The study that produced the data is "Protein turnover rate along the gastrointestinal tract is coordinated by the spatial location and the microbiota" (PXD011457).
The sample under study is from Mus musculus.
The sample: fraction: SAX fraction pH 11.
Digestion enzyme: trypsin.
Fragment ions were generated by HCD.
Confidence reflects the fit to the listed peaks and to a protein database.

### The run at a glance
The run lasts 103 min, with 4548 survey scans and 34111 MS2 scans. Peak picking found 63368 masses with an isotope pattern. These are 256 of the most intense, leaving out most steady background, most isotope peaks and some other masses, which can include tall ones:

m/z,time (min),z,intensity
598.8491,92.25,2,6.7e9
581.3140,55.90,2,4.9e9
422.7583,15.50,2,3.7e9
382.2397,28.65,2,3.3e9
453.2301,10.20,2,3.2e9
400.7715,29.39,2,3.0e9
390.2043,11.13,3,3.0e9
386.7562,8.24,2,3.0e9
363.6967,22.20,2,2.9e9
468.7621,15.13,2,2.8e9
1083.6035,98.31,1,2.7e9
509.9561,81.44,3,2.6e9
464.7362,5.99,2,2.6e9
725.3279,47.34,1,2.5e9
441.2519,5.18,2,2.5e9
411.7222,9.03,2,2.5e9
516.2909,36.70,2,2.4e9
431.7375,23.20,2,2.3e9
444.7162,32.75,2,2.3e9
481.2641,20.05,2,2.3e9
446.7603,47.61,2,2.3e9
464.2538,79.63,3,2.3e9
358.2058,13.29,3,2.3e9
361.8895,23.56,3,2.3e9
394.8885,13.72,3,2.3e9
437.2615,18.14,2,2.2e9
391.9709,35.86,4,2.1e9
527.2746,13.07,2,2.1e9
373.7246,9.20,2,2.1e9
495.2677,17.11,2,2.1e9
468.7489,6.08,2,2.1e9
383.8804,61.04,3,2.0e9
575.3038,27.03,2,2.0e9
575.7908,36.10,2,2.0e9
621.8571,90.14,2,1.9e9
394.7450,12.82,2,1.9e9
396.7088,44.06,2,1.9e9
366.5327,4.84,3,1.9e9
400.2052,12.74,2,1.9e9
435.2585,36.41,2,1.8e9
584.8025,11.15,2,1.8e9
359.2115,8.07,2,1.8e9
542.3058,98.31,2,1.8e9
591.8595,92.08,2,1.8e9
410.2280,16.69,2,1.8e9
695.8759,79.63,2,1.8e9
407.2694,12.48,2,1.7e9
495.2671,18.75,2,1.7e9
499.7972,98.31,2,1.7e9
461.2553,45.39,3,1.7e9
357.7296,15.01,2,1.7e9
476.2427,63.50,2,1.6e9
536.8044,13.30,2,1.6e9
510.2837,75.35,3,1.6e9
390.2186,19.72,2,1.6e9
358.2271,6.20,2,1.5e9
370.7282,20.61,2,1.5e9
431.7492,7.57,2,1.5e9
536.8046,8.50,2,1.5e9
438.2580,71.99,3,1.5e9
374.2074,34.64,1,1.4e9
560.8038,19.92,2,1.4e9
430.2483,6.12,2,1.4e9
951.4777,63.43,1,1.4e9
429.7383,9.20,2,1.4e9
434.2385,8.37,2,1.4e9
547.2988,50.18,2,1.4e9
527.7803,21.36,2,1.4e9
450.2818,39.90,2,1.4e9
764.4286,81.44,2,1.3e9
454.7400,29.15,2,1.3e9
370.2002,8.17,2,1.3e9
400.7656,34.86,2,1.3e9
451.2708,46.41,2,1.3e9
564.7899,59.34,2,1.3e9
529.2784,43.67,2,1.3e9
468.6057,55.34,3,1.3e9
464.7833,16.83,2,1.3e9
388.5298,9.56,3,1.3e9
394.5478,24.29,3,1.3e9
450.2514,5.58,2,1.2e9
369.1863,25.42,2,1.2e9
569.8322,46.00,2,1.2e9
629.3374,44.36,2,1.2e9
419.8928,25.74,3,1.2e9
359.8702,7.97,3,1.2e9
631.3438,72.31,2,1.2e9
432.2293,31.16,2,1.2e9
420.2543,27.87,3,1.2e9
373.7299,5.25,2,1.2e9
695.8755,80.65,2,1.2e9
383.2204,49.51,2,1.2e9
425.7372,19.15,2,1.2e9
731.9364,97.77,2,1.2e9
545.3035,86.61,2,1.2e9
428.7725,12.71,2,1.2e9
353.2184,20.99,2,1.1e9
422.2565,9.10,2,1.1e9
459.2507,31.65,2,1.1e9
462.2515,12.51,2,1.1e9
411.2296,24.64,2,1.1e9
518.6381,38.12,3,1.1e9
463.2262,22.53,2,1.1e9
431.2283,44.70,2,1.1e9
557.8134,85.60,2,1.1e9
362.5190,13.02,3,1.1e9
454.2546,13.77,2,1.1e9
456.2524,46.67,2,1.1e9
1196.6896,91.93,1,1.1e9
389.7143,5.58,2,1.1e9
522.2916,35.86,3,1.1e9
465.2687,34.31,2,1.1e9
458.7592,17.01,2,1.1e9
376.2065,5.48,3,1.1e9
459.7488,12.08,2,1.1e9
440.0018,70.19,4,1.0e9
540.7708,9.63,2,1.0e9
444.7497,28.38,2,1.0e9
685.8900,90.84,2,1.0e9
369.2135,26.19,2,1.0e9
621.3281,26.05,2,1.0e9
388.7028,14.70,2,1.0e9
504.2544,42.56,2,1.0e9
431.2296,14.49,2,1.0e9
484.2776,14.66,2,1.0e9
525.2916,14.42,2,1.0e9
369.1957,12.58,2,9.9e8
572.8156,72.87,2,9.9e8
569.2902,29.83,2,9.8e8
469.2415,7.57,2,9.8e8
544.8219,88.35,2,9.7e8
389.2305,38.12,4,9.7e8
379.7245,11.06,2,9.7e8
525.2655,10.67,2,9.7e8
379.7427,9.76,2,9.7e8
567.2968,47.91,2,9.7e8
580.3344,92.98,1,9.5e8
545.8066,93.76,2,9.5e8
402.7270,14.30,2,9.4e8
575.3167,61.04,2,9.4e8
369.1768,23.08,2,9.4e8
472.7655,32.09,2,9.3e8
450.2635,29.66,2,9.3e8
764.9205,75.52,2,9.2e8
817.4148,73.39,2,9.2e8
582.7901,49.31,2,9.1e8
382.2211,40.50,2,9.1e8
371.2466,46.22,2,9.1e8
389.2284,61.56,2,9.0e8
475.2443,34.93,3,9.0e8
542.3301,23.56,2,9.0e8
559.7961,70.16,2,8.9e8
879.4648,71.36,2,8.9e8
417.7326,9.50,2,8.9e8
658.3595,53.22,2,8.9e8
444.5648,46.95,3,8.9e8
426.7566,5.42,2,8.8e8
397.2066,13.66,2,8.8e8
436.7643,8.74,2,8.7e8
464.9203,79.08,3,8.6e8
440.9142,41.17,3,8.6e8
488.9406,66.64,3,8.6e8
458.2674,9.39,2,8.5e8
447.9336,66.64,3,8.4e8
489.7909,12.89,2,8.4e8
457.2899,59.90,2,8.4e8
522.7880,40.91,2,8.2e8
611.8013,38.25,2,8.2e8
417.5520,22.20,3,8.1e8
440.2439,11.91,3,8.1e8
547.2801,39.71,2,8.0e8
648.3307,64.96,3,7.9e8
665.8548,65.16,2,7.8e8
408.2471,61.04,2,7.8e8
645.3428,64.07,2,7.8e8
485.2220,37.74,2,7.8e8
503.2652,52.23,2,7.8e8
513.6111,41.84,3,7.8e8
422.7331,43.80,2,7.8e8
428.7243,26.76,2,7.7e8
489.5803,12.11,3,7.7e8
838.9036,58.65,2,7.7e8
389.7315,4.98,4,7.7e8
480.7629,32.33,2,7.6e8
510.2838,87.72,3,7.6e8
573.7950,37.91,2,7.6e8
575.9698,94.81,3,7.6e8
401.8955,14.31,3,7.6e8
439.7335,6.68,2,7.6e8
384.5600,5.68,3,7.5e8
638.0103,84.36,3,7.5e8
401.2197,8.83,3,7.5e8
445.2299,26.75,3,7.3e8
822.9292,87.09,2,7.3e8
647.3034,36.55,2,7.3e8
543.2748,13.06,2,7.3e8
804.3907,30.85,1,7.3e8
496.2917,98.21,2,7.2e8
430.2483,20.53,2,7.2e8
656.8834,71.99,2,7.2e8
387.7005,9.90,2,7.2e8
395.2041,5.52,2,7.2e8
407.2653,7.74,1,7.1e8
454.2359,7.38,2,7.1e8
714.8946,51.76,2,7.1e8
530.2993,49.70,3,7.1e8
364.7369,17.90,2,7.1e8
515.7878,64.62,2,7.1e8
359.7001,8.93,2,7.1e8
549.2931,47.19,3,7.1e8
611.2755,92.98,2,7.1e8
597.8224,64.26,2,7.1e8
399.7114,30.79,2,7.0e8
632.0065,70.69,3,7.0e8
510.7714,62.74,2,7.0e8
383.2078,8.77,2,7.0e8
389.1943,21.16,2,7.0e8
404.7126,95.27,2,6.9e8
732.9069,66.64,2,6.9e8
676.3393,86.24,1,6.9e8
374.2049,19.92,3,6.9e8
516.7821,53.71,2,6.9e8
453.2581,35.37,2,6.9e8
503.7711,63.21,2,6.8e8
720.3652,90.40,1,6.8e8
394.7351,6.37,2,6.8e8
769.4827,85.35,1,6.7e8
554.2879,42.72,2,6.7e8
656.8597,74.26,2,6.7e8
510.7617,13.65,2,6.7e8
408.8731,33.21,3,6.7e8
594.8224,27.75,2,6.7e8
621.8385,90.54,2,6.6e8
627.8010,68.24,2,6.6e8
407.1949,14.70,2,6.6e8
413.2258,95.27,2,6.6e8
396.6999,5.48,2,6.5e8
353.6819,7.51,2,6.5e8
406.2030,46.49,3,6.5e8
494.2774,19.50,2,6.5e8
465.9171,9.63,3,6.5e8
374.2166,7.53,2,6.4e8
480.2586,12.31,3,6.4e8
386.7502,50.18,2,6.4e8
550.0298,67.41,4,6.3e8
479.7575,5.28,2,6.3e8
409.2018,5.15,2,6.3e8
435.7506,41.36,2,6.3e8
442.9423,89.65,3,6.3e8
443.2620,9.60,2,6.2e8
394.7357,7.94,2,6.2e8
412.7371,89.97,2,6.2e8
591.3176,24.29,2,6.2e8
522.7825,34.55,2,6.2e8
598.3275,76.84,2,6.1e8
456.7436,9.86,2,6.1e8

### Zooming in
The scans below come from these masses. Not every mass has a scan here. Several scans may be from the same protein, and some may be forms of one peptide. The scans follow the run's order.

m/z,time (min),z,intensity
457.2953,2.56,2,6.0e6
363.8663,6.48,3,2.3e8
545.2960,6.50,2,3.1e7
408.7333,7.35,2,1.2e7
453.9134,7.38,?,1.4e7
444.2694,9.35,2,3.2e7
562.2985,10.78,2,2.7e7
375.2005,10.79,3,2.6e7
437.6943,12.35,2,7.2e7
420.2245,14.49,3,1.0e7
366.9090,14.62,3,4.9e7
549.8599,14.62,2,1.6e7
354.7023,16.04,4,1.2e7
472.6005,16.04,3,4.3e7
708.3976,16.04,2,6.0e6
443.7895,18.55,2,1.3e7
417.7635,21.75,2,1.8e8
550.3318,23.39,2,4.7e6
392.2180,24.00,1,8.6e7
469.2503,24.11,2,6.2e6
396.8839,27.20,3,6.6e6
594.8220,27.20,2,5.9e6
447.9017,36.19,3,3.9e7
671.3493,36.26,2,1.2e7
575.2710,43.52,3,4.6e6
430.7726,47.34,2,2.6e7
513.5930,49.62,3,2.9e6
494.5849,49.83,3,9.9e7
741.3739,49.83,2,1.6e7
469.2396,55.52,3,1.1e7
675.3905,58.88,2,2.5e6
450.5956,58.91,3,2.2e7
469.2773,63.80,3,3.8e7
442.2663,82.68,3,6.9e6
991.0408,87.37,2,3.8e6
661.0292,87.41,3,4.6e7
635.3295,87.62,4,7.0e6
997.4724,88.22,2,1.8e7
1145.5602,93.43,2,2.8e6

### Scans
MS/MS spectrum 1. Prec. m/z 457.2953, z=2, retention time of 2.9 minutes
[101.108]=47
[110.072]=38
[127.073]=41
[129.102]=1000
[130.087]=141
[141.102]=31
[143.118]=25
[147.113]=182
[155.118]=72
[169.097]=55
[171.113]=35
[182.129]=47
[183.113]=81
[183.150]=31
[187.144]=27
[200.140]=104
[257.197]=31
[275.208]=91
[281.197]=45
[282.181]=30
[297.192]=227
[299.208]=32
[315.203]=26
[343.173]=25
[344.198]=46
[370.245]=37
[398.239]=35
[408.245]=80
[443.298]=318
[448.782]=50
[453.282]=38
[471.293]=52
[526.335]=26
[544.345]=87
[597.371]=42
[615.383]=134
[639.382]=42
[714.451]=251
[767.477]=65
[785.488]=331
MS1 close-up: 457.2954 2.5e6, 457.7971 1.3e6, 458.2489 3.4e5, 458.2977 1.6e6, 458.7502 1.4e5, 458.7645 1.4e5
Fragment matches:
a1 101.108
y1-18 129.102
y1-17 130.087
internal PA-28 141.102
internal AV-28 143.118
y1 147.113
internal PA 169.097
internal AV 171.113
b2-18 182.129
b2-17 183.113
b2 200.140
y2-18 257.197
y2 275.208
b3-18 281.197
b3-17 282.181
internal PAK 297.192
b3 299.208
b4 370.245
internal TPAK 398.239
y4 443.298
p-17^2+ 448.782
b5-18 453.282
b5 471.293
y5-18 526.335
y5 544.345
y6-18 597.371
y6 615.383
b7 639.382
y7 714.451
b8 767.477
y8 785.488
Leading candidate: KAVATPAKK
Confidence: very strong, 99%
Lower-ranked matches: n/a

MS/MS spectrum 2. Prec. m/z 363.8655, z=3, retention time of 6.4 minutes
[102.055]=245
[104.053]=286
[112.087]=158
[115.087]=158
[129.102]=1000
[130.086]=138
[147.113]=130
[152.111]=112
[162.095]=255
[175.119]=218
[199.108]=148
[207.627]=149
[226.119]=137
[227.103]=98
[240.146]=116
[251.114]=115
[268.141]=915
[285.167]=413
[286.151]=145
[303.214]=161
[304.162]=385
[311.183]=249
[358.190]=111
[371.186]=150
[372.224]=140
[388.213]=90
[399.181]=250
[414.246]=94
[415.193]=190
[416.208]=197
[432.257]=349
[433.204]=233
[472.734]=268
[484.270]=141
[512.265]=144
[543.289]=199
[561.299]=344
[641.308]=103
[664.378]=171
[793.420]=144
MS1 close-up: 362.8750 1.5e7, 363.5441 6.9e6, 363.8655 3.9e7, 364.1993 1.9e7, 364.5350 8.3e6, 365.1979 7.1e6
Fragment matches:
imm E 102.055
imm M 104.053
imm R-17 112.087
y1-18 129.102
y1-17 130.086
y1 147.113
y2^2+ 152.111
y3-18^2+ 207.627
b2-17 268.141
b2 285.167
internal ER 286.151
y2 303.214
p-17^3+ 358.190
a3 388.213
b3-17 399.181
y3-18 414.246
internal EER 415.193
b3 416.208
y3 432.257
b4-17 512.265
y4-18 543.289
y4 561.299
b5-17 641.308
Leading candidate: QRMLEERK
Confidence: very strong, 99%
Lower-ranked matches: n/a

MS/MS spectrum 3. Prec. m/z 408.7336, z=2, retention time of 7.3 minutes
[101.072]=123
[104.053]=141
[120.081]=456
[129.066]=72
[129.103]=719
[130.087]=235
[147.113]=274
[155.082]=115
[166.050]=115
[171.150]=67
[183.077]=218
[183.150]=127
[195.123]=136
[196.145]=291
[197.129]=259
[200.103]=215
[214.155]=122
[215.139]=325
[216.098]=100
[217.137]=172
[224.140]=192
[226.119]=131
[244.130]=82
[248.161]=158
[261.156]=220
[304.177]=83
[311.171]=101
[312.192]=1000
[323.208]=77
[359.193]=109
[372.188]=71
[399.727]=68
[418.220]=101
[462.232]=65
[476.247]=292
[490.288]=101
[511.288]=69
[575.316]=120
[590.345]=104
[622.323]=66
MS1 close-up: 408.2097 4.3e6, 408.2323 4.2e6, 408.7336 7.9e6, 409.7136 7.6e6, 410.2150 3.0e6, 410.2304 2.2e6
Fragment matches:
a1 101.072
y1-18 129.103
y1-17 130.087
y1 147.113
a2 214.155
b2-18 224.140
y2-17 244.130
y2 261.156
b3-18 323.208
y3-17 372.188
p-18^2+ 399.727
y4 476.247
y5 575.316
Leading candidate: QLVSQNK
Confidence: very strong, 99%
Lower-ranked matches: n/a

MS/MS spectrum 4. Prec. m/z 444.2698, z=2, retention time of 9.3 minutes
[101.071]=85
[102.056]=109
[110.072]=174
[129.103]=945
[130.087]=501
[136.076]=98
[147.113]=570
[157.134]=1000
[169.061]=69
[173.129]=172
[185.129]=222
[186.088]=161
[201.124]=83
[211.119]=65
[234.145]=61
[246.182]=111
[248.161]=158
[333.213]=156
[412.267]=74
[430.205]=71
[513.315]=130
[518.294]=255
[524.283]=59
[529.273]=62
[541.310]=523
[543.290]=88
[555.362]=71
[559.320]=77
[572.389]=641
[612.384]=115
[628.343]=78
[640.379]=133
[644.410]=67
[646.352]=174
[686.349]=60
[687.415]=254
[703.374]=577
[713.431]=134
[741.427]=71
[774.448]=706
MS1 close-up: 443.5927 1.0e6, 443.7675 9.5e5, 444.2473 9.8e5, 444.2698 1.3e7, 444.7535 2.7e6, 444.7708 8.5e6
Fragment matches:
y1-18 129.103
y1-17 130.087
y1 147.113
a2 173.129
b2 201.124
y2 246.182
internal SDAR 430.205
b5 543.290
y5-17 555.362
y5 572.389
y6 687.415
a7 713.431
b7 741.427
y7 774.448
Leading candidate: ISDARVVK
Confidence: very strong, 99%
Lower-ranked matches: n/a

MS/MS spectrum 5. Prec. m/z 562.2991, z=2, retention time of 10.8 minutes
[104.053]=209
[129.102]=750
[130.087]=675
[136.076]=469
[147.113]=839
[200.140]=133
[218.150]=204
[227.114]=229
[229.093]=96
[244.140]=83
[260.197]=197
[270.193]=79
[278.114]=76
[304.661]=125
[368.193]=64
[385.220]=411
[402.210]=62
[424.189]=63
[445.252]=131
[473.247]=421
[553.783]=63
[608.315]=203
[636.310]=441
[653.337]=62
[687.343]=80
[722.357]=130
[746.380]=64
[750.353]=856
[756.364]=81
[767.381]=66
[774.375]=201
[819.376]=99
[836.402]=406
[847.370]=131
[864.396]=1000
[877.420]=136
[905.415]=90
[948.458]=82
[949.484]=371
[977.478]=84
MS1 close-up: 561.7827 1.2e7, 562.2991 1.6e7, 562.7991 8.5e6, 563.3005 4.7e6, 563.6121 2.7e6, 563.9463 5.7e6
Fragment matches:
y1-18 129.102
y1-17 130.087
imm Y 136.076
y1 147.113
b2-17 227.114
internal NN 229.093
b2 244.140
y2 260.197
internal YN 278.114
b4 402.210
b8-17^2+ 424.189
a5 445.252
b5 473.247
p-17^2+ 553.783
a6 608.315
b6 636.310
a7 722.357
b7 750.353
a8 836.402
b8-17 847.370
b8 864.396
a9 949.484
b9 977.478
Leading candidate: SRASAYNNLK
Confidence: very strong, 99%
Lower-ranked matches: n/a
Likely co-fragmented peptide: RLDSGSASMAK, 2+, precursor 561.78. Ions: y2 218.150, b2 270.193, b3 385.220, b7 687.343, b8 774.375, b9 905.415

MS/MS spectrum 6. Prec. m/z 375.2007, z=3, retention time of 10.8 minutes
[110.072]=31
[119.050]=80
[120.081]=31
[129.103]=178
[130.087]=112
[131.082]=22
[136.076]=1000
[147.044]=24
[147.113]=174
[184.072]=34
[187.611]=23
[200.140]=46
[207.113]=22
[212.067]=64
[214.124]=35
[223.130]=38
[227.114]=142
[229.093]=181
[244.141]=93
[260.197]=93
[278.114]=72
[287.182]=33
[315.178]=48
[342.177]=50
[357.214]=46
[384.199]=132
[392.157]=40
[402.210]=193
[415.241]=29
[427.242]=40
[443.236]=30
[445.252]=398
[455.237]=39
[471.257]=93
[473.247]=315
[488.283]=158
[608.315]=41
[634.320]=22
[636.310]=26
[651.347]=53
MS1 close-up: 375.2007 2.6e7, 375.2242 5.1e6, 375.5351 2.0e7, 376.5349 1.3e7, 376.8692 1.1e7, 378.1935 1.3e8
The same neutral mass as scan 5, in a different charge state and at about the same time. The peaks in common include that scan's b2, b4, b5, b6, y1 and y2.
Fragment matches:
y1-18 129.103
y1-17 130.087
imm Y 136.076
y1 147.113
b2-17 227.114
internal NN 229.093
b2 244.141
y2 260.197
internal YN 278.114
a3 287.182
b3 315.178
internal NNL 342.177
y3-17 357.214
b4-18 384.199
internal YNN 392.157
b4 402.210
a5 445.252
b5-18 455.237
y4-17 471.257
b5 473.247
y4 488.283
a6 608.315
y5-17 634.320
b6 636.310
y5 651.347
Leading candidate: SRASAYNNLK
Confidence: very strong, 99%
Lower-ranked matches: n/a

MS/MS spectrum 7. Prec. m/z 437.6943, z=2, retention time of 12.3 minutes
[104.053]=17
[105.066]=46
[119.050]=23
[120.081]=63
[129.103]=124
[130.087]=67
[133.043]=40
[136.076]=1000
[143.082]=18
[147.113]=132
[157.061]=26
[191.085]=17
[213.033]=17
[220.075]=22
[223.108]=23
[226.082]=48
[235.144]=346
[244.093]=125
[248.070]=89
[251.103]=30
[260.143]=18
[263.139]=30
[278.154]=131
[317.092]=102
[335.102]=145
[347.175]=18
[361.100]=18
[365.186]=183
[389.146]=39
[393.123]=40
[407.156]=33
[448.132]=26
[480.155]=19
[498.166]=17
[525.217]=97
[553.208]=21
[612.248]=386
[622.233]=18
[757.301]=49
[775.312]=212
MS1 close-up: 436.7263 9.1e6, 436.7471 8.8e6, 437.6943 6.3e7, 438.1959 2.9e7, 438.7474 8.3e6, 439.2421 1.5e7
Fragment matches:
imm M 104.053
y1-18 129.103
y1-17 130.087
imm C(cam) 133.043
imm Y 136.076
y1 147.113
internal SC(cam)-28 220.075
internal YS-28 223.108
a2 235.144
internal SC(cam) 248.070
internal YS 251.103
y2-18 260.143
b2 263.139
y2 278.154
internal SC(cam)S-18 317.092
internal SC(cam)S 335.102
y3-18 347.175
y3 365.186
internal YSC(cam)S 498.166
y4 525.217
y5 612.248
y6-18 757.301
y6 775.312
Leading candidate: VYSC(cam)SMK
Confidence: very strong, 99%
Lower-ranked matches: n/a

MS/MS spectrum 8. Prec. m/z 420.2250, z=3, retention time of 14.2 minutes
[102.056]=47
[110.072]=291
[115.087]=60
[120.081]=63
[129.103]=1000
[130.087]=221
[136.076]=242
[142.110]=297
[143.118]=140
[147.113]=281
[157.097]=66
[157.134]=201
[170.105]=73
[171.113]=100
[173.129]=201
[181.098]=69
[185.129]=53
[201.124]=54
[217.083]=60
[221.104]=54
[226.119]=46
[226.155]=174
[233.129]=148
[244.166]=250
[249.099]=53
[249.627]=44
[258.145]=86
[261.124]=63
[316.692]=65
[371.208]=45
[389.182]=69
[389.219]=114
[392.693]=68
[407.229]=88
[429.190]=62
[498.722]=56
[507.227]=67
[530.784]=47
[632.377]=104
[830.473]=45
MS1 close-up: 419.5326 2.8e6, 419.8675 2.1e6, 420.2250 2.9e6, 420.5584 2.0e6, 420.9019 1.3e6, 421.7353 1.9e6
Fragment matches:
imm H 110.072
y1-18 129.103
y1-17 130.087
imm Y 136.076
y1 147.113
a2 171.113
b2-18 181.098
y2-18 226.155
y2 244.166
y5^2+ 316.692
internal PYQ 389.182
y3-18 389.219
y3 407.229
internal YQH 429.190
y8^2+ 530.784
y5 632.377
Leading candidate: TPYQHPKYPK
Confidence: very strong, 99%
Lower-ranked matches: n/a

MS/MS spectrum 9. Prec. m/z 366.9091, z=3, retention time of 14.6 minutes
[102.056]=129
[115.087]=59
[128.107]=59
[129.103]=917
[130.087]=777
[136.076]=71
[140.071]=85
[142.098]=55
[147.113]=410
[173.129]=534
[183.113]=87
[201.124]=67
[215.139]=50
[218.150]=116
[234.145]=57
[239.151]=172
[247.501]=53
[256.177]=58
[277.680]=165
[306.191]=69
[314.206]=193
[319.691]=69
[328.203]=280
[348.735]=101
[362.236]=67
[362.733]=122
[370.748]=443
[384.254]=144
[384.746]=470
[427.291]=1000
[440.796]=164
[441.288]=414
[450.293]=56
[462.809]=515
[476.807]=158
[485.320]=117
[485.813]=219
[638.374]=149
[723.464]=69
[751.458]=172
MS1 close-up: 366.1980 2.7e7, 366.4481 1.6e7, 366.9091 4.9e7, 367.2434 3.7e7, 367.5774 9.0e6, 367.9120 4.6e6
Fragment matches:
y1-18 129.103
y1-17 130.087
y1 147.113
y2-17 201.124
internal TL 215.139
y2 218.150
b2-17 239.151
b2 256.177
b5^2+ 277.680
y3-17 314.206
b6-17^2+ 319.691
b6^2+ 328.203
b7^2+ 384.746
y4-17 427.291
b8^2+ 441.288
b9^2+ 476.807
b6-17 638.374
b7-17 751.458
Leading candidate: VRAARTLLAK
Confidence: very strong, 99%
Lower-ranked matches: n/a

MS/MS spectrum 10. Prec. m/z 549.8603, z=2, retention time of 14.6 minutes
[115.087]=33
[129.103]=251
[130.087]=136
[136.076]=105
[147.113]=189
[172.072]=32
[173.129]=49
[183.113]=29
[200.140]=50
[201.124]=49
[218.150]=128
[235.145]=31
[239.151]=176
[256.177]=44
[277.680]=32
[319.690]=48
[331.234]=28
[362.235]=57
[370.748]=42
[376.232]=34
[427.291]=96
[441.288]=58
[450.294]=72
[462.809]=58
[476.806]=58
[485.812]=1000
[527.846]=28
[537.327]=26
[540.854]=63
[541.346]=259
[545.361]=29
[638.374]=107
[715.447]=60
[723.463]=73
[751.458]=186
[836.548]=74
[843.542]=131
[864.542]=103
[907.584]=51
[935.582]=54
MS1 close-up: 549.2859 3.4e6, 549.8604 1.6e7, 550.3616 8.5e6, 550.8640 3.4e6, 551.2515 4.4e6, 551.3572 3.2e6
The same neutral mass as scan 9, in a different charge state and at about the same time. Shared peaks include scan 9's b2, b5^2+, b8^2+, b9^2+, y1 and y2.
Fragment matches:
y1-18 129.103
y1-17 130.087
y1 147.113
y2-18 200.140
y2-17 201.124
y2 218.150
b2-17 239.151
b2 256.177
b5^2+ 277.680
b6-17^2+ 319.690
y3 331.234
b7-17^2+ 376.232
y4-17 427.291
b8^2+ 441.288
b9^2+ 476.806
b5-17 537.327
p-18^2+ 540.854
p-17^2+ 541.346
y5 545.361
b6-17 638.374
b7-17 751.458
y8 843.542
b8-17 864.542
b9-17 935.582
Leading candidate: VRAARTLLAK
Confidence: very strong, 99%
Lower-ranked matches: n/a

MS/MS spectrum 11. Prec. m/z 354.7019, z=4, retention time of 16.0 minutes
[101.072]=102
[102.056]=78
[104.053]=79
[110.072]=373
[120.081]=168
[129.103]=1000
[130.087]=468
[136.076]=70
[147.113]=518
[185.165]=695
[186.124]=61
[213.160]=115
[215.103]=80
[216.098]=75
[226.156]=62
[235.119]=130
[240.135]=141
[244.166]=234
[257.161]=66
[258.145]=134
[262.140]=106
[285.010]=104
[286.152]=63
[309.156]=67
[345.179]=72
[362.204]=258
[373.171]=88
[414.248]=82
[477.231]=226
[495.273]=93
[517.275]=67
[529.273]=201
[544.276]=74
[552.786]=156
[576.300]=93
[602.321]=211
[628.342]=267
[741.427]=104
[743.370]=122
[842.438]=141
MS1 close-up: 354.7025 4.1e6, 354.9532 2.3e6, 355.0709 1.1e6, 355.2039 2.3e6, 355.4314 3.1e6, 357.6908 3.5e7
Fragment matches:
imm Q 101.072
imm E 102.056
y1-18 129.103
y1-17 130.087
y1 147.113
a2 185.165
b2 213.160
internal VD 215.103
internal SQ 216.098
y2-18 257.161
y2-17 258.145
internal RE 286.152
y3-17 345.179
y3 362.204
internal REK 414.248
y4 477.231
y8^2+ 495.273
internal DREK 529.273
y9-17^2+ 544.276
y9^2+ 552.786
y5 576.300
y10^2+ 602.321
Leading candidate: VLVDREKVDSQK
Confidence: very strong, 99%
Lower-ranked matches: n/a

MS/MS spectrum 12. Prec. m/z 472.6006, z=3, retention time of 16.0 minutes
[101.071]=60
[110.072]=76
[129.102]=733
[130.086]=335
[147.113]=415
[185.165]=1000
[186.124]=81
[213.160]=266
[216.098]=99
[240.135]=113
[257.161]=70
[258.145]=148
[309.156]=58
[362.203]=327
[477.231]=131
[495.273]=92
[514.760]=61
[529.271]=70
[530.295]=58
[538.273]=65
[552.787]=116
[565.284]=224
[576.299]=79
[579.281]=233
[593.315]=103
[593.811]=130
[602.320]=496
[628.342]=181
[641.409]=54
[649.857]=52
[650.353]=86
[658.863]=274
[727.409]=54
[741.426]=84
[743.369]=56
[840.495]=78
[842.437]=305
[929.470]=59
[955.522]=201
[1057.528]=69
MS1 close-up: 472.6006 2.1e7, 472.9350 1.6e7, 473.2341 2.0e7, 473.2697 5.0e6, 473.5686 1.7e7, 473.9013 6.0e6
The same neutral mass as scan 11, in a different charge state and at about the same time. The peaks in common include scan 11's b2, y1, y3, y4, y5, y8^2+, y9^2+ and y10^2+.
Fragment matches:
imm Q 101.071
y1-18 129.102
y1-17 130.086
y1 147.113
a2 185.165
b2 213.160
internal SQ 216.098
y2-18 257.161
y2-17 258.145
y3 362.203
y4 477.231
y8^2+ 495.273
internal DREK 529.271
y9^2+ 552.787
y5 576.299
y10-18^2+ 593.315
y10-17^2+ 593.811
y10^2+ 602.320
y11-18^2+ 649.857
y11-17^2+ 650.353
y11^2+ 658.863
b7 840.495
Leading candidate: VLVDREKVDSQK
Confidence: very strong, 99%
Lower-ranked matches: n/a

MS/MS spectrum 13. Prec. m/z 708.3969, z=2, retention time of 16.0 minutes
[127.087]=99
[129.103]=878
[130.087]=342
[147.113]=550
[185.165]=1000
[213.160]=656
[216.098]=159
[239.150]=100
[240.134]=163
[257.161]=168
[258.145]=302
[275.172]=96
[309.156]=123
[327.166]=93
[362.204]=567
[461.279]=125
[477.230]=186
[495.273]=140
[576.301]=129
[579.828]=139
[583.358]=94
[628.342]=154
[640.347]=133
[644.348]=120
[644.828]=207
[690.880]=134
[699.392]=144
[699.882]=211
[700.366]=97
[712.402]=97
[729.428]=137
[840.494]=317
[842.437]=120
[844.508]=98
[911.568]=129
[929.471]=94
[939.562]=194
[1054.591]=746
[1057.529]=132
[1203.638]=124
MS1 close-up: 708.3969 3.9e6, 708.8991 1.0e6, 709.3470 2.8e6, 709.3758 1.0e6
The same neutral mass as scan 12, in a different charge state and at about the same time. Recurring here: scan 12's b2, b7, y1, y3, y4, y5 and y8^2+.
Fragment matches:
y1-18 129.103
y1-17 130.087
y1 147.113
a2 185.165
b2 213.160
internal SQ 216.098
y2-18 257.161
y2-17 258.145
y2 275.172
y3 362.204
b8-18^2+ 461.279
y4 477.230
y8^2+ 495.273
y5 576.301
b5 583.358
p-18^2+ 699.392
p-17^2+ 699.882
b6 712.402
b7 840.494
a8 911.568
b8 939.562
b9 1054.591
y10 1203.638
Leading candidate: VLVDREKVDSQK
Confidence: very strong, 99%
Lower-ranked matches: n/a

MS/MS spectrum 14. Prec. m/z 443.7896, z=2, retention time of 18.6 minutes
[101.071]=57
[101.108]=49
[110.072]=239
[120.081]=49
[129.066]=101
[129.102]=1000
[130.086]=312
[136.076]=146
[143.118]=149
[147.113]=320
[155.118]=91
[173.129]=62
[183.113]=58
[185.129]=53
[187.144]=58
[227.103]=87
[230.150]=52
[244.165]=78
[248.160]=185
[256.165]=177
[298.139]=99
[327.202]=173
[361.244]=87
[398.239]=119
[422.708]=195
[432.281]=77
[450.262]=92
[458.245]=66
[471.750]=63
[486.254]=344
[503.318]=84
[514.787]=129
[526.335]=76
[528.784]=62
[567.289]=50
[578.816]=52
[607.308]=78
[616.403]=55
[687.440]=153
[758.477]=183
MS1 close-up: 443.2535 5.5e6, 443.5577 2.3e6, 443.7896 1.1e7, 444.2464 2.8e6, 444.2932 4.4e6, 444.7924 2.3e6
Fragment matches:
a1 101.108
y1-18 129.102
y1-17 130.086
y1 147.113
b2-17 183.113
y2-18 230.150
y2 248.160
internal AAL 256.165
internal AALA 327.202
y3 361.244
y4 432.281
y5 503.318
b6 526.335
y6 616.403
y7 687.440
y8 758.477
Leading candidate: KAALAALTK
Confidence: very strong, 99%
Lower-ranked matches: n/a

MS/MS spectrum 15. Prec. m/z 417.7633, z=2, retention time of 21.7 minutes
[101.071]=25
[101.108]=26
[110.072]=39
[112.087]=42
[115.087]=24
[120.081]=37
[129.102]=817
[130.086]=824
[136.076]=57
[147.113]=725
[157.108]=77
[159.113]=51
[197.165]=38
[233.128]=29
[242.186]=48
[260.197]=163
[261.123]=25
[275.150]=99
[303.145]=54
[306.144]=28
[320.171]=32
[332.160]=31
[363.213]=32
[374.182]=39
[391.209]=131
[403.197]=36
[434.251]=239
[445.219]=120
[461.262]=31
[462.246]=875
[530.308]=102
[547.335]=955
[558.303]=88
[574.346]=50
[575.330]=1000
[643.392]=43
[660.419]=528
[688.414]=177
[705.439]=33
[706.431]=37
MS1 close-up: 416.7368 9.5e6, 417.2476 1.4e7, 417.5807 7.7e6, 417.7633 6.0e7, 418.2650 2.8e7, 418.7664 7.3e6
Fragment matches:
imm K 101.108
imm R-17 112.087
y1-18 129.102
y1-17 130.086
imm Y 136.076
y1 147.113
y2-18 242.186
y2 260.197
b2-17 303.145
internal YAA 306.144
b2 320.171
a3 363.213
b3-17 374.182
b3 391.209
a4 434.251
b4-17 445.219
b4 462.246
a5 547.335
b5-17 558.303
b5 575.330
a6 660.419
b6 688.414
Leading candidate: RYAALLK
Confidence: very strong, 99%
Lower-ranked matches: n/a

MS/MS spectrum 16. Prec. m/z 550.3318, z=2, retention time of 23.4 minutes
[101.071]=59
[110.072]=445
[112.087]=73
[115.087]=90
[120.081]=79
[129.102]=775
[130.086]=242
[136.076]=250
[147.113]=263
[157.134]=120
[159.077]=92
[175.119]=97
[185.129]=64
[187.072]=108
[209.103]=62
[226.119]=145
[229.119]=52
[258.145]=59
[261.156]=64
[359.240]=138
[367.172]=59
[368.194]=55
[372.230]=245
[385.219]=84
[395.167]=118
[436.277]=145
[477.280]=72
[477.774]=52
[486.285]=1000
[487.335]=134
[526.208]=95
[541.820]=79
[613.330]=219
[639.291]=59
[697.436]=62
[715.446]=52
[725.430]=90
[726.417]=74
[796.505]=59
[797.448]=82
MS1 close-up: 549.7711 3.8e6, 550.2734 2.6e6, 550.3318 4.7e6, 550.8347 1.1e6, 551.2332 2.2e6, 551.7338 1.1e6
Fragment matches:
imm R-17 112.087
y1-18 129.102
y1-17 130.086
y1 147.113
b2 229.119
b3-17 368.194
b3 385.219
y7^2+ 436.277
b8^2+ 477.280
y4 487.335
p-17^2+ 541.820
b5 613.330
y6-18 697.436
y6 715.446
b6 726.417
b7 797.448
Leading candidate: LDRLDLARK
Confidence: very strong, 99%
Lower-ranked matches: n/a

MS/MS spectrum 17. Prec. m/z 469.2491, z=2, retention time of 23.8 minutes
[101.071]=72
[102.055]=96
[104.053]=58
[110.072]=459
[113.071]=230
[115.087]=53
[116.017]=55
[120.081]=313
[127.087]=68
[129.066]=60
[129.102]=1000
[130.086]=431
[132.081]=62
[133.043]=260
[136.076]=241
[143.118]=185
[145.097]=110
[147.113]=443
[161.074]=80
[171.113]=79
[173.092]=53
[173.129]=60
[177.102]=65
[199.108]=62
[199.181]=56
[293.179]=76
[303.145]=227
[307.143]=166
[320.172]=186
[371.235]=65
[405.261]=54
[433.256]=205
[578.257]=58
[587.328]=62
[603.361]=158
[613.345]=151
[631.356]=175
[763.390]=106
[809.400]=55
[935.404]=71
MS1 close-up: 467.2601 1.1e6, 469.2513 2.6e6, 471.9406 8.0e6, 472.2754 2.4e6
Fragment matches:
y1-18 129.102
y1-17 130.086
imm C(cam) 133.043
imm Y 136.076
y1 147.113
b2-17 303.145
y2 307.143
b2 320.172
a3 405.261
b3 433.256
a5 603.361
b5-18 613.345
b5 631.356
Leading candidate: YRLPTC(cam)K
Confidence: very strong, 99%
Lower-ranked matches: n/a

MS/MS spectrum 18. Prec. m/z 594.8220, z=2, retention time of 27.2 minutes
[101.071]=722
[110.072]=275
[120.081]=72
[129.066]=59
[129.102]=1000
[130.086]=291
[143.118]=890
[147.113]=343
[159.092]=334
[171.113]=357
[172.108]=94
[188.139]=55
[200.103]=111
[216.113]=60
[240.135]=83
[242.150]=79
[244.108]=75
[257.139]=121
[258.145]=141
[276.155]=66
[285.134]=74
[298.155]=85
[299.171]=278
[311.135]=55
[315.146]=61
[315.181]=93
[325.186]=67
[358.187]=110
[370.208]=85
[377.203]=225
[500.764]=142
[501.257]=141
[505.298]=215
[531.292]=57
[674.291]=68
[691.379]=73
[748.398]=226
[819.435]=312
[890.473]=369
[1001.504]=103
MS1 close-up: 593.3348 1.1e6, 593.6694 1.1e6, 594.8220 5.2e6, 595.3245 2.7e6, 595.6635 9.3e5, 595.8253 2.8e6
Fragment matches:
imm Q 101.071
internal AG 129.066
y1-18 129.102
y1-17 130.086
a2 143.118
y1 147.113
imm W 159.092
b2 171.113
internal QA-28 172.108
internal QA 200.103
internal GW-28 216.113
internal LQ 242.150
internal GW 244.108
y2-18 258.145
y2 276.155
b3 299.171
internal AGW 315.146
internal WK 315.181
b4 370.208
y3 377.203
y9-18^2+ 500.764
y9-17^2+ 501.257
y4 505.298
y5 691.379
y6 748.398
y7 819.435
y8 890.473
y9-17 1001.504
Leading candidate: GLQAAGWKTEK
Confidence: very strong, 99%
Lower-ranked matches: n/a

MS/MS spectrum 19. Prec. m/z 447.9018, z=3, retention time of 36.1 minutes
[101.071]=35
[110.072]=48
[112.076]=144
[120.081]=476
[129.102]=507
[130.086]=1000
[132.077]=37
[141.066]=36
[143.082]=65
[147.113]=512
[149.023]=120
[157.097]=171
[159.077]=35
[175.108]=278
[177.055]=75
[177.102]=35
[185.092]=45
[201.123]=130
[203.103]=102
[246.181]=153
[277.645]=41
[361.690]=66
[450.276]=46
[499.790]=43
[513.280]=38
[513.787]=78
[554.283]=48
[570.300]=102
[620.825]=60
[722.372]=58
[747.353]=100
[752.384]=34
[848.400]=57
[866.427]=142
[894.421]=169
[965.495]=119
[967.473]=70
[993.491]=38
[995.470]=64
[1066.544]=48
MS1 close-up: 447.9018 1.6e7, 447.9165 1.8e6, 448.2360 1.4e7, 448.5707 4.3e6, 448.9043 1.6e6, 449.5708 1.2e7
Fragment matches:
imm Q 101.071
imm F 120.081
y1-18 129.102
y1-17 130.086
y1 147.113
a2 175.108
b2-18 185.092
b2 203.103
y2 246.181
y4 450.276
y9^2+ 513.280
y10^2+ 570.300
y11^2+ 620.825
Leading candidate: TTNQSRGFGFVK
Confidence: very strong, 99%
Lower-ranked matches: n/a

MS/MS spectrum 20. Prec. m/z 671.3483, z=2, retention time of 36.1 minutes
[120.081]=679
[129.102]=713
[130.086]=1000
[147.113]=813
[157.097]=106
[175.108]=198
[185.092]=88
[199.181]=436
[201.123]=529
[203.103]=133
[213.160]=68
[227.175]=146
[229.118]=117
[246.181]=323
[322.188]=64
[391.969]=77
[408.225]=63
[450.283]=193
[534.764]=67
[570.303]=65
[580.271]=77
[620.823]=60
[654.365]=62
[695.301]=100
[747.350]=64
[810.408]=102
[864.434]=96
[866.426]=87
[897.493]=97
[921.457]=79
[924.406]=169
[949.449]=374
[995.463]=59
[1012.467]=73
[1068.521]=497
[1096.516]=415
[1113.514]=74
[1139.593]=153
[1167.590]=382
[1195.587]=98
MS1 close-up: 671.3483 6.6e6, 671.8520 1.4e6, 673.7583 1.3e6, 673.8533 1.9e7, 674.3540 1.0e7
The same neutral mass as scan 19, in a different charge state and at about the same time. Recurring here: scan 19's b2, y1, y2, y10^2+ and y11^2+.
Fragment matches:
imm F 120.081
y1-18 129.102
y1-17 130.086
y1 147.113
a2 175.108
b2-18 185.092
b2 203.103
y2 246.181
y10^2+ 570.303
y11^2+ 620.823
y6 654.365
y8 897.493
a9 921.457
b9 949.449
a10 1068.521
b10 1096.516
y10 1139.593
a11 1167.590
b11 1195.587
Leading candidate: TTNQSRGFGFVK
Confidence: very strong, 98%
Lower-ranked matches: n/a

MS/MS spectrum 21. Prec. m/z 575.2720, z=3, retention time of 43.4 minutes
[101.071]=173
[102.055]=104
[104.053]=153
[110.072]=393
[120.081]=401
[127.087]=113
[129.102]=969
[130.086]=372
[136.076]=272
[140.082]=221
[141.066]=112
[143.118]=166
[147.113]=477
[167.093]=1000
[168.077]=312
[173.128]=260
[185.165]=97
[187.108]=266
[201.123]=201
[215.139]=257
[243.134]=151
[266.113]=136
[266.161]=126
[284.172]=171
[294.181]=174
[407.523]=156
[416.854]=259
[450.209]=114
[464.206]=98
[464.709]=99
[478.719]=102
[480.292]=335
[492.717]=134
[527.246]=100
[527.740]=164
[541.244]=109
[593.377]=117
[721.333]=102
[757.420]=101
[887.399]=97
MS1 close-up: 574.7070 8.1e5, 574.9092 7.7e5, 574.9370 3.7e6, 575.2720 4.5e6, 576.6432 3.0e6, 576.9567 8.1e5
Fragment matches:
a1 101.071
imm H 110.072
y1-18 129.102
y1-17 130.086
imm Y 136.076
y1 147.113
y2-18 266.161
y2 284.172
Leading candidate: QPC(cam)PYGKKC(cam)TYGHK
Confidence: weak, 60%
Lower-ranked matches: n/a

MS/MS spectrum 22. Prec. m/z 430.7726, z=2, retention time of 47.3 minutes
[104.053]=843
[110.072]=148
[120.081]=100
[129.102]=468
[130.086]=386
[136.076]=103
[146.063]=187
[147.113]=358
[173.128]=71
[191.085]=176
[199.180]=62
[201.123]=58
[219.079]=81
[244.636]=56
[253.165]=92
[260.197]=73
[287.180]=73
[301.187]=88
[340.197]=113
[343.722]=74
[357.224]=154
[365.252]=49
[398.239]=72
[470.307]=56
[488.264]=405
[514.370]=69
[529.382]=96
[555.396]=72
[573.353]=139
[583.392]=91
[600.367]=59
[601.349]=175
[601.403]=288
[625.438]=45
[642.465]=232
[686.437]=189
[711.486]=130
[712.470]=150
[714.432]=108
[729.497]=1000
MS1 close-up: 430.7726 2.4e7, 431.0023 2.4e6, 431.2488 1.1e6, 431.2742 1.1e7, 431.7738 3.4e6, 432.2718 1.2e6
Fragment matches:
imm M 104.053
y1-18 129.102
y1-17 130.086
y1 147.113
internal SI-28 173.128
a2 191.085
internal SI 201.123
b2 219.079
b4^2+ 244.636
y2 260.197
internal SIR 357.224
y6^2+ 365.252
internal SIRI 470.307
b4 488.264
y4 529.382
a5 573.353
b5 601.349
y5-17 625.438
y5 642.465
a6 686.437
y6-18 711.486
y6-17 712.470
b6 714.432
y6 729.497
Leading candidate: MSIRILK
Confidence: very strong, 99%
Lower-ranked matches: n/a

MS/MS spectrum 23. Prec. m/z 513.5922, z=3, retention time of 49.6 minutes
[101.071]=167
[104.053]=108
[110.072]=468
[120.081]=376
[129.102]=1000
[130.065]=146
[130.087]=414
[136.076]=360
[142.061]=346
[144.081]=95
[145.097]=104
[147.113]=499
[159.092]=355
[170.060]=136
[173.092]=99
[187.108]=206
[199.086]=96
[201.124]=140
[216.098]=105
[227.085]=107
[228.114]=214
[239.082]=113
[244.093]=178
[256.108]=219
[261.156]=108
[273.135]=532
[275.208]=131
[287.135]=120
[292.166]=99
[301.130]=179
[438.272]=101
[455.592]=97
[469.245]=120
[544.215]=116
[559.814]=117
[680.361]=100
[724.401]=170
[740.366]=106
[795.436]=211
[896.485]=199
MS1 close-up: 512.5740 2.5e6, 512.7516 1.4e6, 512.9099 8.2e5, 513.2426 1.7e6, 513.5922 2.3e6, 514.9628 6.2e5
Fragment matches:
imm Q 101.071
y1-18 129.102
y1-17 130.087
imm Y 136.076
y1 147.113
imm W 159.092
a2 273.135
y2 275.208
internal ATN 287.135
b2 301.130
y3 438.272
b4 544.215
y6 724.401
y7 795.436
y8 896.485
Leading candidate: (cam)-GWQDVTATNAYKK
Confidence: moderate, 70%
Lower-ranked matches: n/a

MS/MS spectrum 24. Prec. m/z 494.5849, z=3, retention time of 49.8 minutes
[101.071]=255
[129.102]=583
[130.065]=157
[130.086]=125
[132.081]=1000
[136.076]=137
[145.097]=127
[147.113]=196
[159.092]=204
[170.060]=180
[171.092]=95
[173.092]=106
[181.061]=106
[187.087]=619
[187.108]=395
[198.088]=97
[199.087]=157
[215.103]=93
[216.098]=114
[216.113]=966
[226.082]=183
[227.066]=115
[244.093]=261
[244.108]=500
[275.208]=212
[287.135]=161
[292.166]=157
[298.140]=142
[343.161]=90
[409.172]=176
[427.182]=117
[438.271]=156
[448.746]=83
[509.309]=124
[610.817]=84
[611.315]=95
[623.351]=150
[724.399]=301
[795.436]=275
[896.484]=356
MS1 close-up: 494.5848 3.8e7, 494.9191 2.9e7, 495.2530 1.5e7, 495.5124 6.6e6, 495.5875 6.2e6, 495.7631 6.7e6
Fragment matches:
imm Q 101.071
y1-18 129.102
y1-17 130.086
imm Y 136.076
internal TA-28 145.097
y1 147.113
imm W 159.092
internal TA 173.092
internal DV-28 187.108
internal TN-18 198.088
internal DV 215.103
internal TN 216.098
a2 216.113
internal QD 244.093
b2 244.108
y2 275.208
internal ATN 287.135
internal YK 292.166
internal QDV 343.161
y3 438.271
y8^2+ 448.746
y4 509.309
y11-18^2+ 610.817
y11-17^2+ 611.315
y5 623.351
y6 724.399
y7 795.436
y8 896.484
Leading candidate: GWQDVTATNAYKK
Confidence: very strong, 99%
Lower-ranked matches: n/a

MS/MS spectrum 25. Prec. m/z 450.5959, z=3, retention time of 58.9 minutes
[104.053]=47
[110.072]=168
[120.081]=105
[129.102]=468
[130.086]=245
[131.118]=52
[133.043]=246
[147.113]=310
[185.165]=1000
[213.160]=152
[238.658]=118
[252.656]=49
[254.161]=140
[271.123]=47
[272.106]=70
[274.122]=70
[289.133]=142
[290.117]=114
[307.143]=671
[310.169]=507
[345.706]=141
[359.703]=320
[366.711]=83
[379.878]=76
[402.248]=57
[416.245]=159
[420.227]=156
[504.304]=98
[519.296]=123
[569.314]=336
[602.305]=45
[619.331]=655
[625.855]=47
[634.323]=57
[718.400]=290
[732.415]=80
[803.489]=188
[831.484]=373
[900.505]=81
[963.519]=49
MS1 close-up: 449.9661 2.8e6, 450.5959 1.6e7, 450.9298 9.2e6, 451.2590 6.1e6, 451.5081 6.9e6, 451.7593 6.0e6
Fragment matches:
imm H 110.072
y1-18 129.102
y1-17 130.086
imm C(cam) 133.043
y1 147.113
a2 185.165
b2 213.160
internal PR 254.161
internal LC(cam) 274.122
y2-18 289.133
y2-17 290.117
y2 307.143
y9^3+ 379.878
b7^2+ 416.245
y3 420.227
internal PRIH 504.304
y4 519.296
y9^2+ 569.314
internal PRIHD 619.331
y10^2+ 625.855
y5 634.323
internal PRIHDV 718.400
a7 803.489
b7 831.484
Leading candidate: VLPRIHDVLC(cam)K
Confidence: very strong, 99%
Lower-ranked matches: n/a

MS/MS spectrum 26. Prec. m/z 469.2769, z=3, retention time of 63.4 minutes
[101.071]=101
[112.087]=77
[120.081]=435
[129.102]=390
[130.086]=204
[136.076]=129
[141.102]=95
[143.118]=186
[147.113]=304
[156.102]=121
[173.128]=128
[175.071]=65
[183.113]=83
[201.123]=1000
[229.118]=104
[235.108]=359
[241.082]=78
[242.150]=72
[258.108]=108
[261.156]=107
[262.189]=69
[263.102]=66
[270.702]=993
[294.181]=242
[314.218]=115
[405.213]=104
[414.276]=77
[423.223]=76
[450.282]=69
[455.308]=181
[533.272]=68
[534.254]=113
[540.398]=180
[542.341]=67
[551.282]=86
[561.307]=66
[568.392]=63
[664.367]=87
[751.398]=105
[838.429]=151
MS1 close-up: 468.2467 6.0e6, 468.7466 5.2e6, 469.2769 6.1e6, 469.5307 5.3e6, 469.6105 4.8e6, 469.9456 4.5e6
Fragment matches:
imm Q 101.071
imm R-17 112.087
imm F 120.081
y1-18 129.102
y1-17 130.086
y1 147.113
y2 294.181
y3-18 405.213
y3 423.223
b4 455.308
y4-18 533.272
y4-17 534.254
a5 540.398
y4 551.282
b5 568.392
y5 664.367
y6 751.398
y7 838.429
Leading candidate: RKLGISSLQEFK
Confidence: very strong, 99%
Lower-ranked matches: n/a

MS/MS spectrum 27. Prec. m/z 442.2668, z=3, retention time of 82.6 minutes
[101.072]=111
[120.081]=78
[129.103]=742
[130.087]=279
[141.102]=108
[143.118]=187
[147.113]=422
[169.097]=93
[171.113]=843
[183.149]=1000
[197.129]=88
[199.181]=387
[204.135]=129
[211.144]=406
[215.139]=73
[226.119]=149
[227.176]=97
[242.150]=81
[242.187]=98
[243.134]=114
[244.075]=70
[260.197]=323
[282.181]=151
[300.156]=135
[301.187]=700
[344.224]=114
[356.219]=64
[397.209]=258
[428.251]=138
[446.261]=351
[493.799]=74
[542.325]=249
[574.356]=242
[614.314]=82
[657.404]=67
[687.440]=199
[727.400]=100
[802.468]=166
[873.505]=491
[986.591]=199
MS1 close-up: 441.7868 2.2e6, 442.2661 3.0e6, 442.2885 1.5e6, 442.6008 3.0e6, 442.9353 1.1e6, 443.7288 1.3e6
Fragment matches:
y1-18 129.103
y1-17 130.087
internal AP-28 141.102
a2 143.118
y1 147.113
internal AP 169.097
b2 171.113
internal PL-28 183.149
internal PL 211.144
internal EL-28 215.139
internal GAP 226.119
b3 242.150
y2-18 242.187
internal EL 243.134
y2 260.197
internal APL 282.181
internal LAD 300.156
y6^2+ 344.224
internal PLAD 397.209
y4-18 428.251
y4 446.261
y9^2+ 493.799
y10^2+ 542.325
y5 574.356
y6 687.440
y7 802.468
y8 873.505
y9 986.591
Leading candidate: LGAPLADIKGELK
Confidence: very strong, 99%
Lower-ranked matches: n/a

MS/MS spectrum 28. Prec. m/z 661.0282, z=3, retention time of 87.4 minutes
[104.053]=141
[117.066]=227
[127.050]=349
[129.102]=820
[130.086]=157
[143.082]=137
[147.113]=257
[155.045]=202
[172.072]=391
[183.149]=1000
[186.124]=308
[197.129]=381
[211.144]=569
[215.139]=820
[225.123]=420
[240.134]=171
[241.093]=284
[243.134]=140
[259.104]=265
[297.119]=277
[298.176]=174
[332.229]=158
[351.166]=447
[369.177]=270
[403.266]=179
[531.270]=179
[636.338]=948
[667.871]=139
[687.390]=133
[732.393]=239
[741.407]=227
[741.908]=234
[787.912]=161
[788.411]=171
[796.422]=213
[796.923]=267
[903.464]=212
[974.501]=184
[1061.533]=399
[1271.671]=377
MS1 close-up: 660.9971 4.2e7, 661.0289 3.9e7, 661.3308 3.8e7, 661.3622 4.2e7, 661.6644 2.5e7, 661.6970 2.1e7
Fragment matches:
y1-18 129.102
y1-17 130.086
y1 147.113
a2 215.139
b2-18 225.123
b2 243.134
internal SLP 298.176
b4-18 369.177
y9^2+ 531.270
y11^2+ 636.338
y5 687.390
y13^2+ 741.407
y13^2+ M+1 741.908
y7 903.464
y8 974.501
y9 1061.533
y11 1271.671
Leading candidate: ELGSLPLPLSASEQRQQK
Confidence: strong, 90%
Lower-ranked matches: n/a

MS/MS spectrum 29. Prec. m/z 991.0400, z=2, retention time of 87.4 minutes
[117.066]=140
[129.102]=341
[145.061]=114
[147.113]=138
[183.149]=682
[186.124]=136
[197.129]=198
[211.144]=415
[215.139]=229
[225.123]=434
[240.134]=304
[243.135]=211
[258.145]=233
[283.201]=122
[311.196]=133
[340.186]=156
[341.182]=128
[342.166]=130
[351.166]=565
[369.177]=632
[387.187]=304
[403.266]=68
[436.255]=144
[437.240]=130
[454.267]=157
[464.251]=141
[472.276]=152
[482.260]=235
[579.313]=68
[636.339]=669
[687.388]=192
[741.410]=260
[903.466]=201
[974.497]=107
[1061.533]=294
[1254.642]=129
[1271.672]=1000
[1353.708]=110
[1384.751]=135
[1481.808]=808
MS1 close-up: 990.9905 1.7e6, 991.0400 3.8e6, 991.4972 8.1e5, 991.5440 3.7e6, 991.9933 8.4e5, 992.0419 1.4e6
The same neutral mass as scan 28, in a different charge state and at about the same time. Shared peaks include scan 28's y1, y5, y7, y8, y9, y11, y11^2+ and y13^2+.
Fragment matches:
internal GS-28 117.066
y1-18 129.102
internal GS 145.061
y1 147.113
internal LP-28 183.149
internal LP 211.144
a2 215.139
b2-18 225.123
b2 243.135
y2-17 258.145
b4-18 369.177
b4 387.187
b5-18 482.260
b6-18 579.313
y11^2+ 636.339
y5 687.388
y13^2+ 741.410
y7 903.466
y8 974.497
y9 1061.533
y11-17 1254.642
y11 1271.672
y12 1384.751
y13 1481.808
Leading candidate: ELGSLPLPLSASEQRQQK
Confidence: very strong, 99%
Lower-ranked matches: n/a

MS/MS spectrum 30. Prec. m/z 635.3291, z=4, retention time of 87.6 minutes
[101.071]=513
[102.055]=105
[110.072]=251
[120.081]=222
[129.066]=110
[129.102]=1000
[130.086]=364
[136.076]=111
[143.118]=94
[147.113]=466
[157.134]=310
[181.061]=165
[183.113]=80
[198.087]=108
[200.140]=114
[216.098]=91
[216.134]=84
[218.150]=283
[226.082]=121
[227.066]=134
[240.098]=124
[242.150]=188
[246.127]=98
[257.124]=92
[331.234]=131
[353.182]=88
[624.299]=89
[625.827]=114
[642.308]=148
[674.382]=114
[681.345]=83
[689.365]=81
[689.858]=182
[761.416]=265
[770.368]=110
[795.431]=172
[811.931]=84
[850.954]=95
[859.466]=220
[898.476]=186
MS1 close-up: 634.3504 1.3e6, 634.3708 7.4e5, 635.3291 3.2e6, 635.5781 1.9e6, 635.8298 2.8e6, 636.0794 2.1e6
Fragment matches:
a1 101.071
imm E 102.055
imm H 110.072
y1-18 129.102
y1-17 130.086
y1 147.113
y2-18 200.140
a2 216.098
internal SK 216.134
y2 218.150
b2-18 226.082
b2-17 227.066
internal LQ 242.150
internal QQ 257.124
y3 331.234
y11-17^2+ 625.827
b6-17 642.308
y6 674.382
y12-18^2+ 689.365
y12-17^2+ 689.858
y7 761.416
b7-17 770.368
y14^2+ 811.931
y8 898.476
Leading candidate: QDSSKLQENLQQLQHSTNQLAK
Confidence: strong, 90%
Lower-ranked matches: n/a

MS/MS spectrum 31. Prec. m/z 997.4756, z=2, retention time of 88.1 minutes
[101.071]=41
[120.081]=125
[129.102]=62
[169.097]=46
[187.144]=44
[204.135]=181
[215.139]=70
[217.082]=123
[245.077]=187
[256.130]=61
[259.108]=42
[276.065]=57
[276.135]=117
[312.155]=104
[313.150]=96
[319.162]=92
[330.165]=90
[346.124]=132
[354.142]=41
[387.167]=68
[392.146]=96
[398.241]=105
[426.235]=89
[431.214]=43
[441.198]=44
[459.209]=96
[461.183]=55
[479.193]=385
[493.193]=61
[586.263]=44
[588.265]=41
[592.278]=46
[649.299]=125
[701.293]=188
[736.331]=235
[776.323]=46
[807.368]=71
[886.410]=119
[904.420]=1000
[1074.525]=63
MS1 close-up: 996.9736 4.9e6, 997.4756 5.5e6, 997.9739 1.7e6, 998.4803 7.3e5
Fragment matches: -
Leading candidate: unidentified
Seems to contain ions of: LTDEFQANGIPASGIC(cam)DGK, 2+, precursor 996.97. Ions: y2 204.135, b2 215.139, y3 319.162, b3 330.165, b4 459.209, y4 479.193, y5 592.278, y6 649.299, y7 736.331, y8 807.368, y9 904.420, y11 1074.525

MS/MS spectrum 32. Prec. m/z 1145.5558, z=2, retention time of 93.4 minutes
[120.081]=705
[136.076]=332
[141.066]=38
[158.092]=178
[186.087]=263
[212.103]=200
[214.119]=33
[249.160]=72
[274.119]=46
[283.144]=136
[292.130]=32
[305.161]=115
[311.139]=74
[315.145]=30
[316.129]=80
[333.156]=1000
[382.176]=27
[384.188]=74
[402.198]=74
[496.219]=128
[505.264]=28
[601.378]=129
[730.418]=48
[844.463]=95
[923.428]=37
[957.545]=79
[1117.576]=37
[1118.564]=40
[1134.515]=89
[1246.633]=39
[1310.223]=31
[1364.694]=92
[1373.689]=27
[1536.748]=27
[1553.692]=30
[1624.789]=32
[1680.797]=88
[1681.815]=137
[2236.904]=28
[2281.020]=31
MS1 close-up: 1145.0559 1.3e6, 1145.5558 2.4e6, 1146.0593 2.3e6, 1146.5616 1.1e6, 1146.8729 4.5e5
Fragment matches:
imm F 120.081
imm Y 136.076
a2 158.092
b2 186.087
internal FY-28 283.144
internal YQ 292.130
a3 305.161
internal FY 311.139
b3-18 315.145
b3-17 316.129
b3 333.156
internal AFY 382.176
b4 496.219
y5 601.378
y6 730.418
y7 844.463
y8 957.545
y9 1117.576
y11 1373.689
y12 1536.748
y14 1680.797
Leading candidate: NAFYIGSYQQC(cam)INEAQRVK at M+1
Confidence: very strong, 98%
Lower-ranked matches: n/a

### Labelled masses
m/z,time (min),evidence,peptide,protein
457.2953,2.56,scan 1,KAVATPAKK,Ncl
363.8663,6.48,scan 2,QRMLEERK,Ndufb10
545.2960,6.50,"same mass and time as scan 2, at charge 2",QRMLEERK,Ndufb10
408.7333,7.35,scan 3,QLVSQNK,Ufl1
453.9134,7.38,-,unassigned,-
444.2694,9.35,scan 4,ISDARVVK,Tial1 (or a close relative)
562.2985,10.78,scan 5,SRASAYNNLK,Atp6v1c1
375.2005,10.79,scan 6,SRASAYNNLK,Atp6v1c1
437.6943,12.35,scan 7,VYSC(cam)SMK,Lrpprc
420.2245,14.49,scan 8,TPYQHPKYPK,Ifi47
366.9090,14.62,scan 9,VRAARTLLAK,Ncl
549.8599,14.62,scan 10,VRAARTLLAK,Ncl
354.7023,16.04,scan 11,VLVDREKVDSQK,Lrpprc
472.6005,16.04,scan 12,VLVDREKVDSQK,Lrpprc
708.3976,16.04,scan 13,VLVDREKVDSQK,Lrpprc
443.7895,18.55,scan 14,KAALAALTK,Sec23ip
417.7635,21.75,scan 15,RYAALLK,Lrpprc
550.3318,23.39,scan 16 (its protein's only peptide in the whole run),LDRLDLARK,Cope (rests on one peptide)
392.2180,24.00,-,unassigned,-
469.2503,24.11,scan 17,YRLPTC(cam)K,Sec23ip
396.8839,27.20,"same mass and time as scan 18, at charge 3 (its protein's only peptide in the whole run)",GLQAAGWKTEK,Rusf1 (rests on one peptide)
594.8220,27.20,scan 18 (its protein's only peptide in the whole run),GLQAAGWKTEK,Rusf1 (rests on one peptide)
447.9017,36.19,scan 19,TTNQSRGFGFVK,Dazap1
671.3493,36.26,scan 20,TTNQSRGFGFVK,Dazap1
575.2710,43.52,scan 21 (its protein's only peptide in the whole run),QPC(cam)PYGKKC(cam)TYGHK (uncertain),"Zc3h12c, if the peptide is right (rests on one peptide)"
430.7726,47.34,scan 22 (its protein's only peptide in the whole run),MSIRILK,Chp2 (rests on one peptide)
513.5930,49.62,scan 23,(cam)-GWQDVTATNAYKK (uncertain),"Tpd52, if the peptide is right"
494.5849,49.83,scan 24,GWQDVTATNAYKK,Tpd52
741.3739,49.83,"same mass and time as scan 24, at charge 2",GWQDVTATNAYKK,Tpd52
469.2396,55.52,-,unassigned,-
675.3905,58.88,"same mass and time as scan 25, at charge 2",VLPRIHDVLC(cam)K,Lrpprc
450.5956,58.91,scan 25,VLPRIHDVLC(cam)K,Lrpprc
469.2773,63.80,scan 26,RKLGISSLQEFK,Tpd52
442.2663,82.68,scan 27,LGAPLADIKGELK,Ifi47
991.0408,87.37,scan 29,ELGSLPLPLSASEQRQQK,Stx12
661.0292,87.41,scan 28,ELGSLPLPLSASEQRQQK,Stx12
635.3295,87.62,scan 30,QDSSKLQENLQQLQHSTNQLAK,Stx12
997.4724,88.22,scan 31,unassigned,-
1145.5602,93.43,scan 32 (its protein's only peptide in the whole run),NAFYIGSYQQC(cam)INEAQRVK at M+1,Cope (rests on one peptide)

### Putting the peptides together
- Scans 1, 9 and 10: 2 peptides of Nucleolin (Ncl, P09405). These scans cover residues 88-96 and 391-400 of its 707 residues.
- Scans 7, 11, 12, 13, 15 and 25: 4 peptides of Leucine-rich PPR motif-containing protein, mitochondrial (Lrpprc, Q6PB66). These scans cover residues 643-654, 853-863, 1318-1324 and 1356-1362 of its 1392 residues.
- Scans 8 and 27: 2 peptides of Interferon gamma inducible protein 47 (Ifi47, Q99M59). These scans cover residues 117-126 and 339-351 of its 420 residues.
- Scans 14 and 17: 2 peptides of SEC23-interacting protein (Sec23ip, Q6NZC7). These scans cover residues 713-721 and 807-813 of its 998 residues.
- Scans 16 and 32: 2 peptides of Coatomer subunit epsilon (Cope, O89079). These scans cover residues 24-42 and 159-167 of its 308 residues.
- Scans 24 and 26: 2 peptides of Tumor protein D52 (Tpd52, Q62393). These scans cover residues 108-119 and 125-137 of its 224 residues. Scan 23 may belong here too.
- Scans 28, 29 and 30: 2 peptides of Syntaxin-12 (Stx12, Q9ER00). These scans cover residues 54-75 and 83-100 of its 274 residues.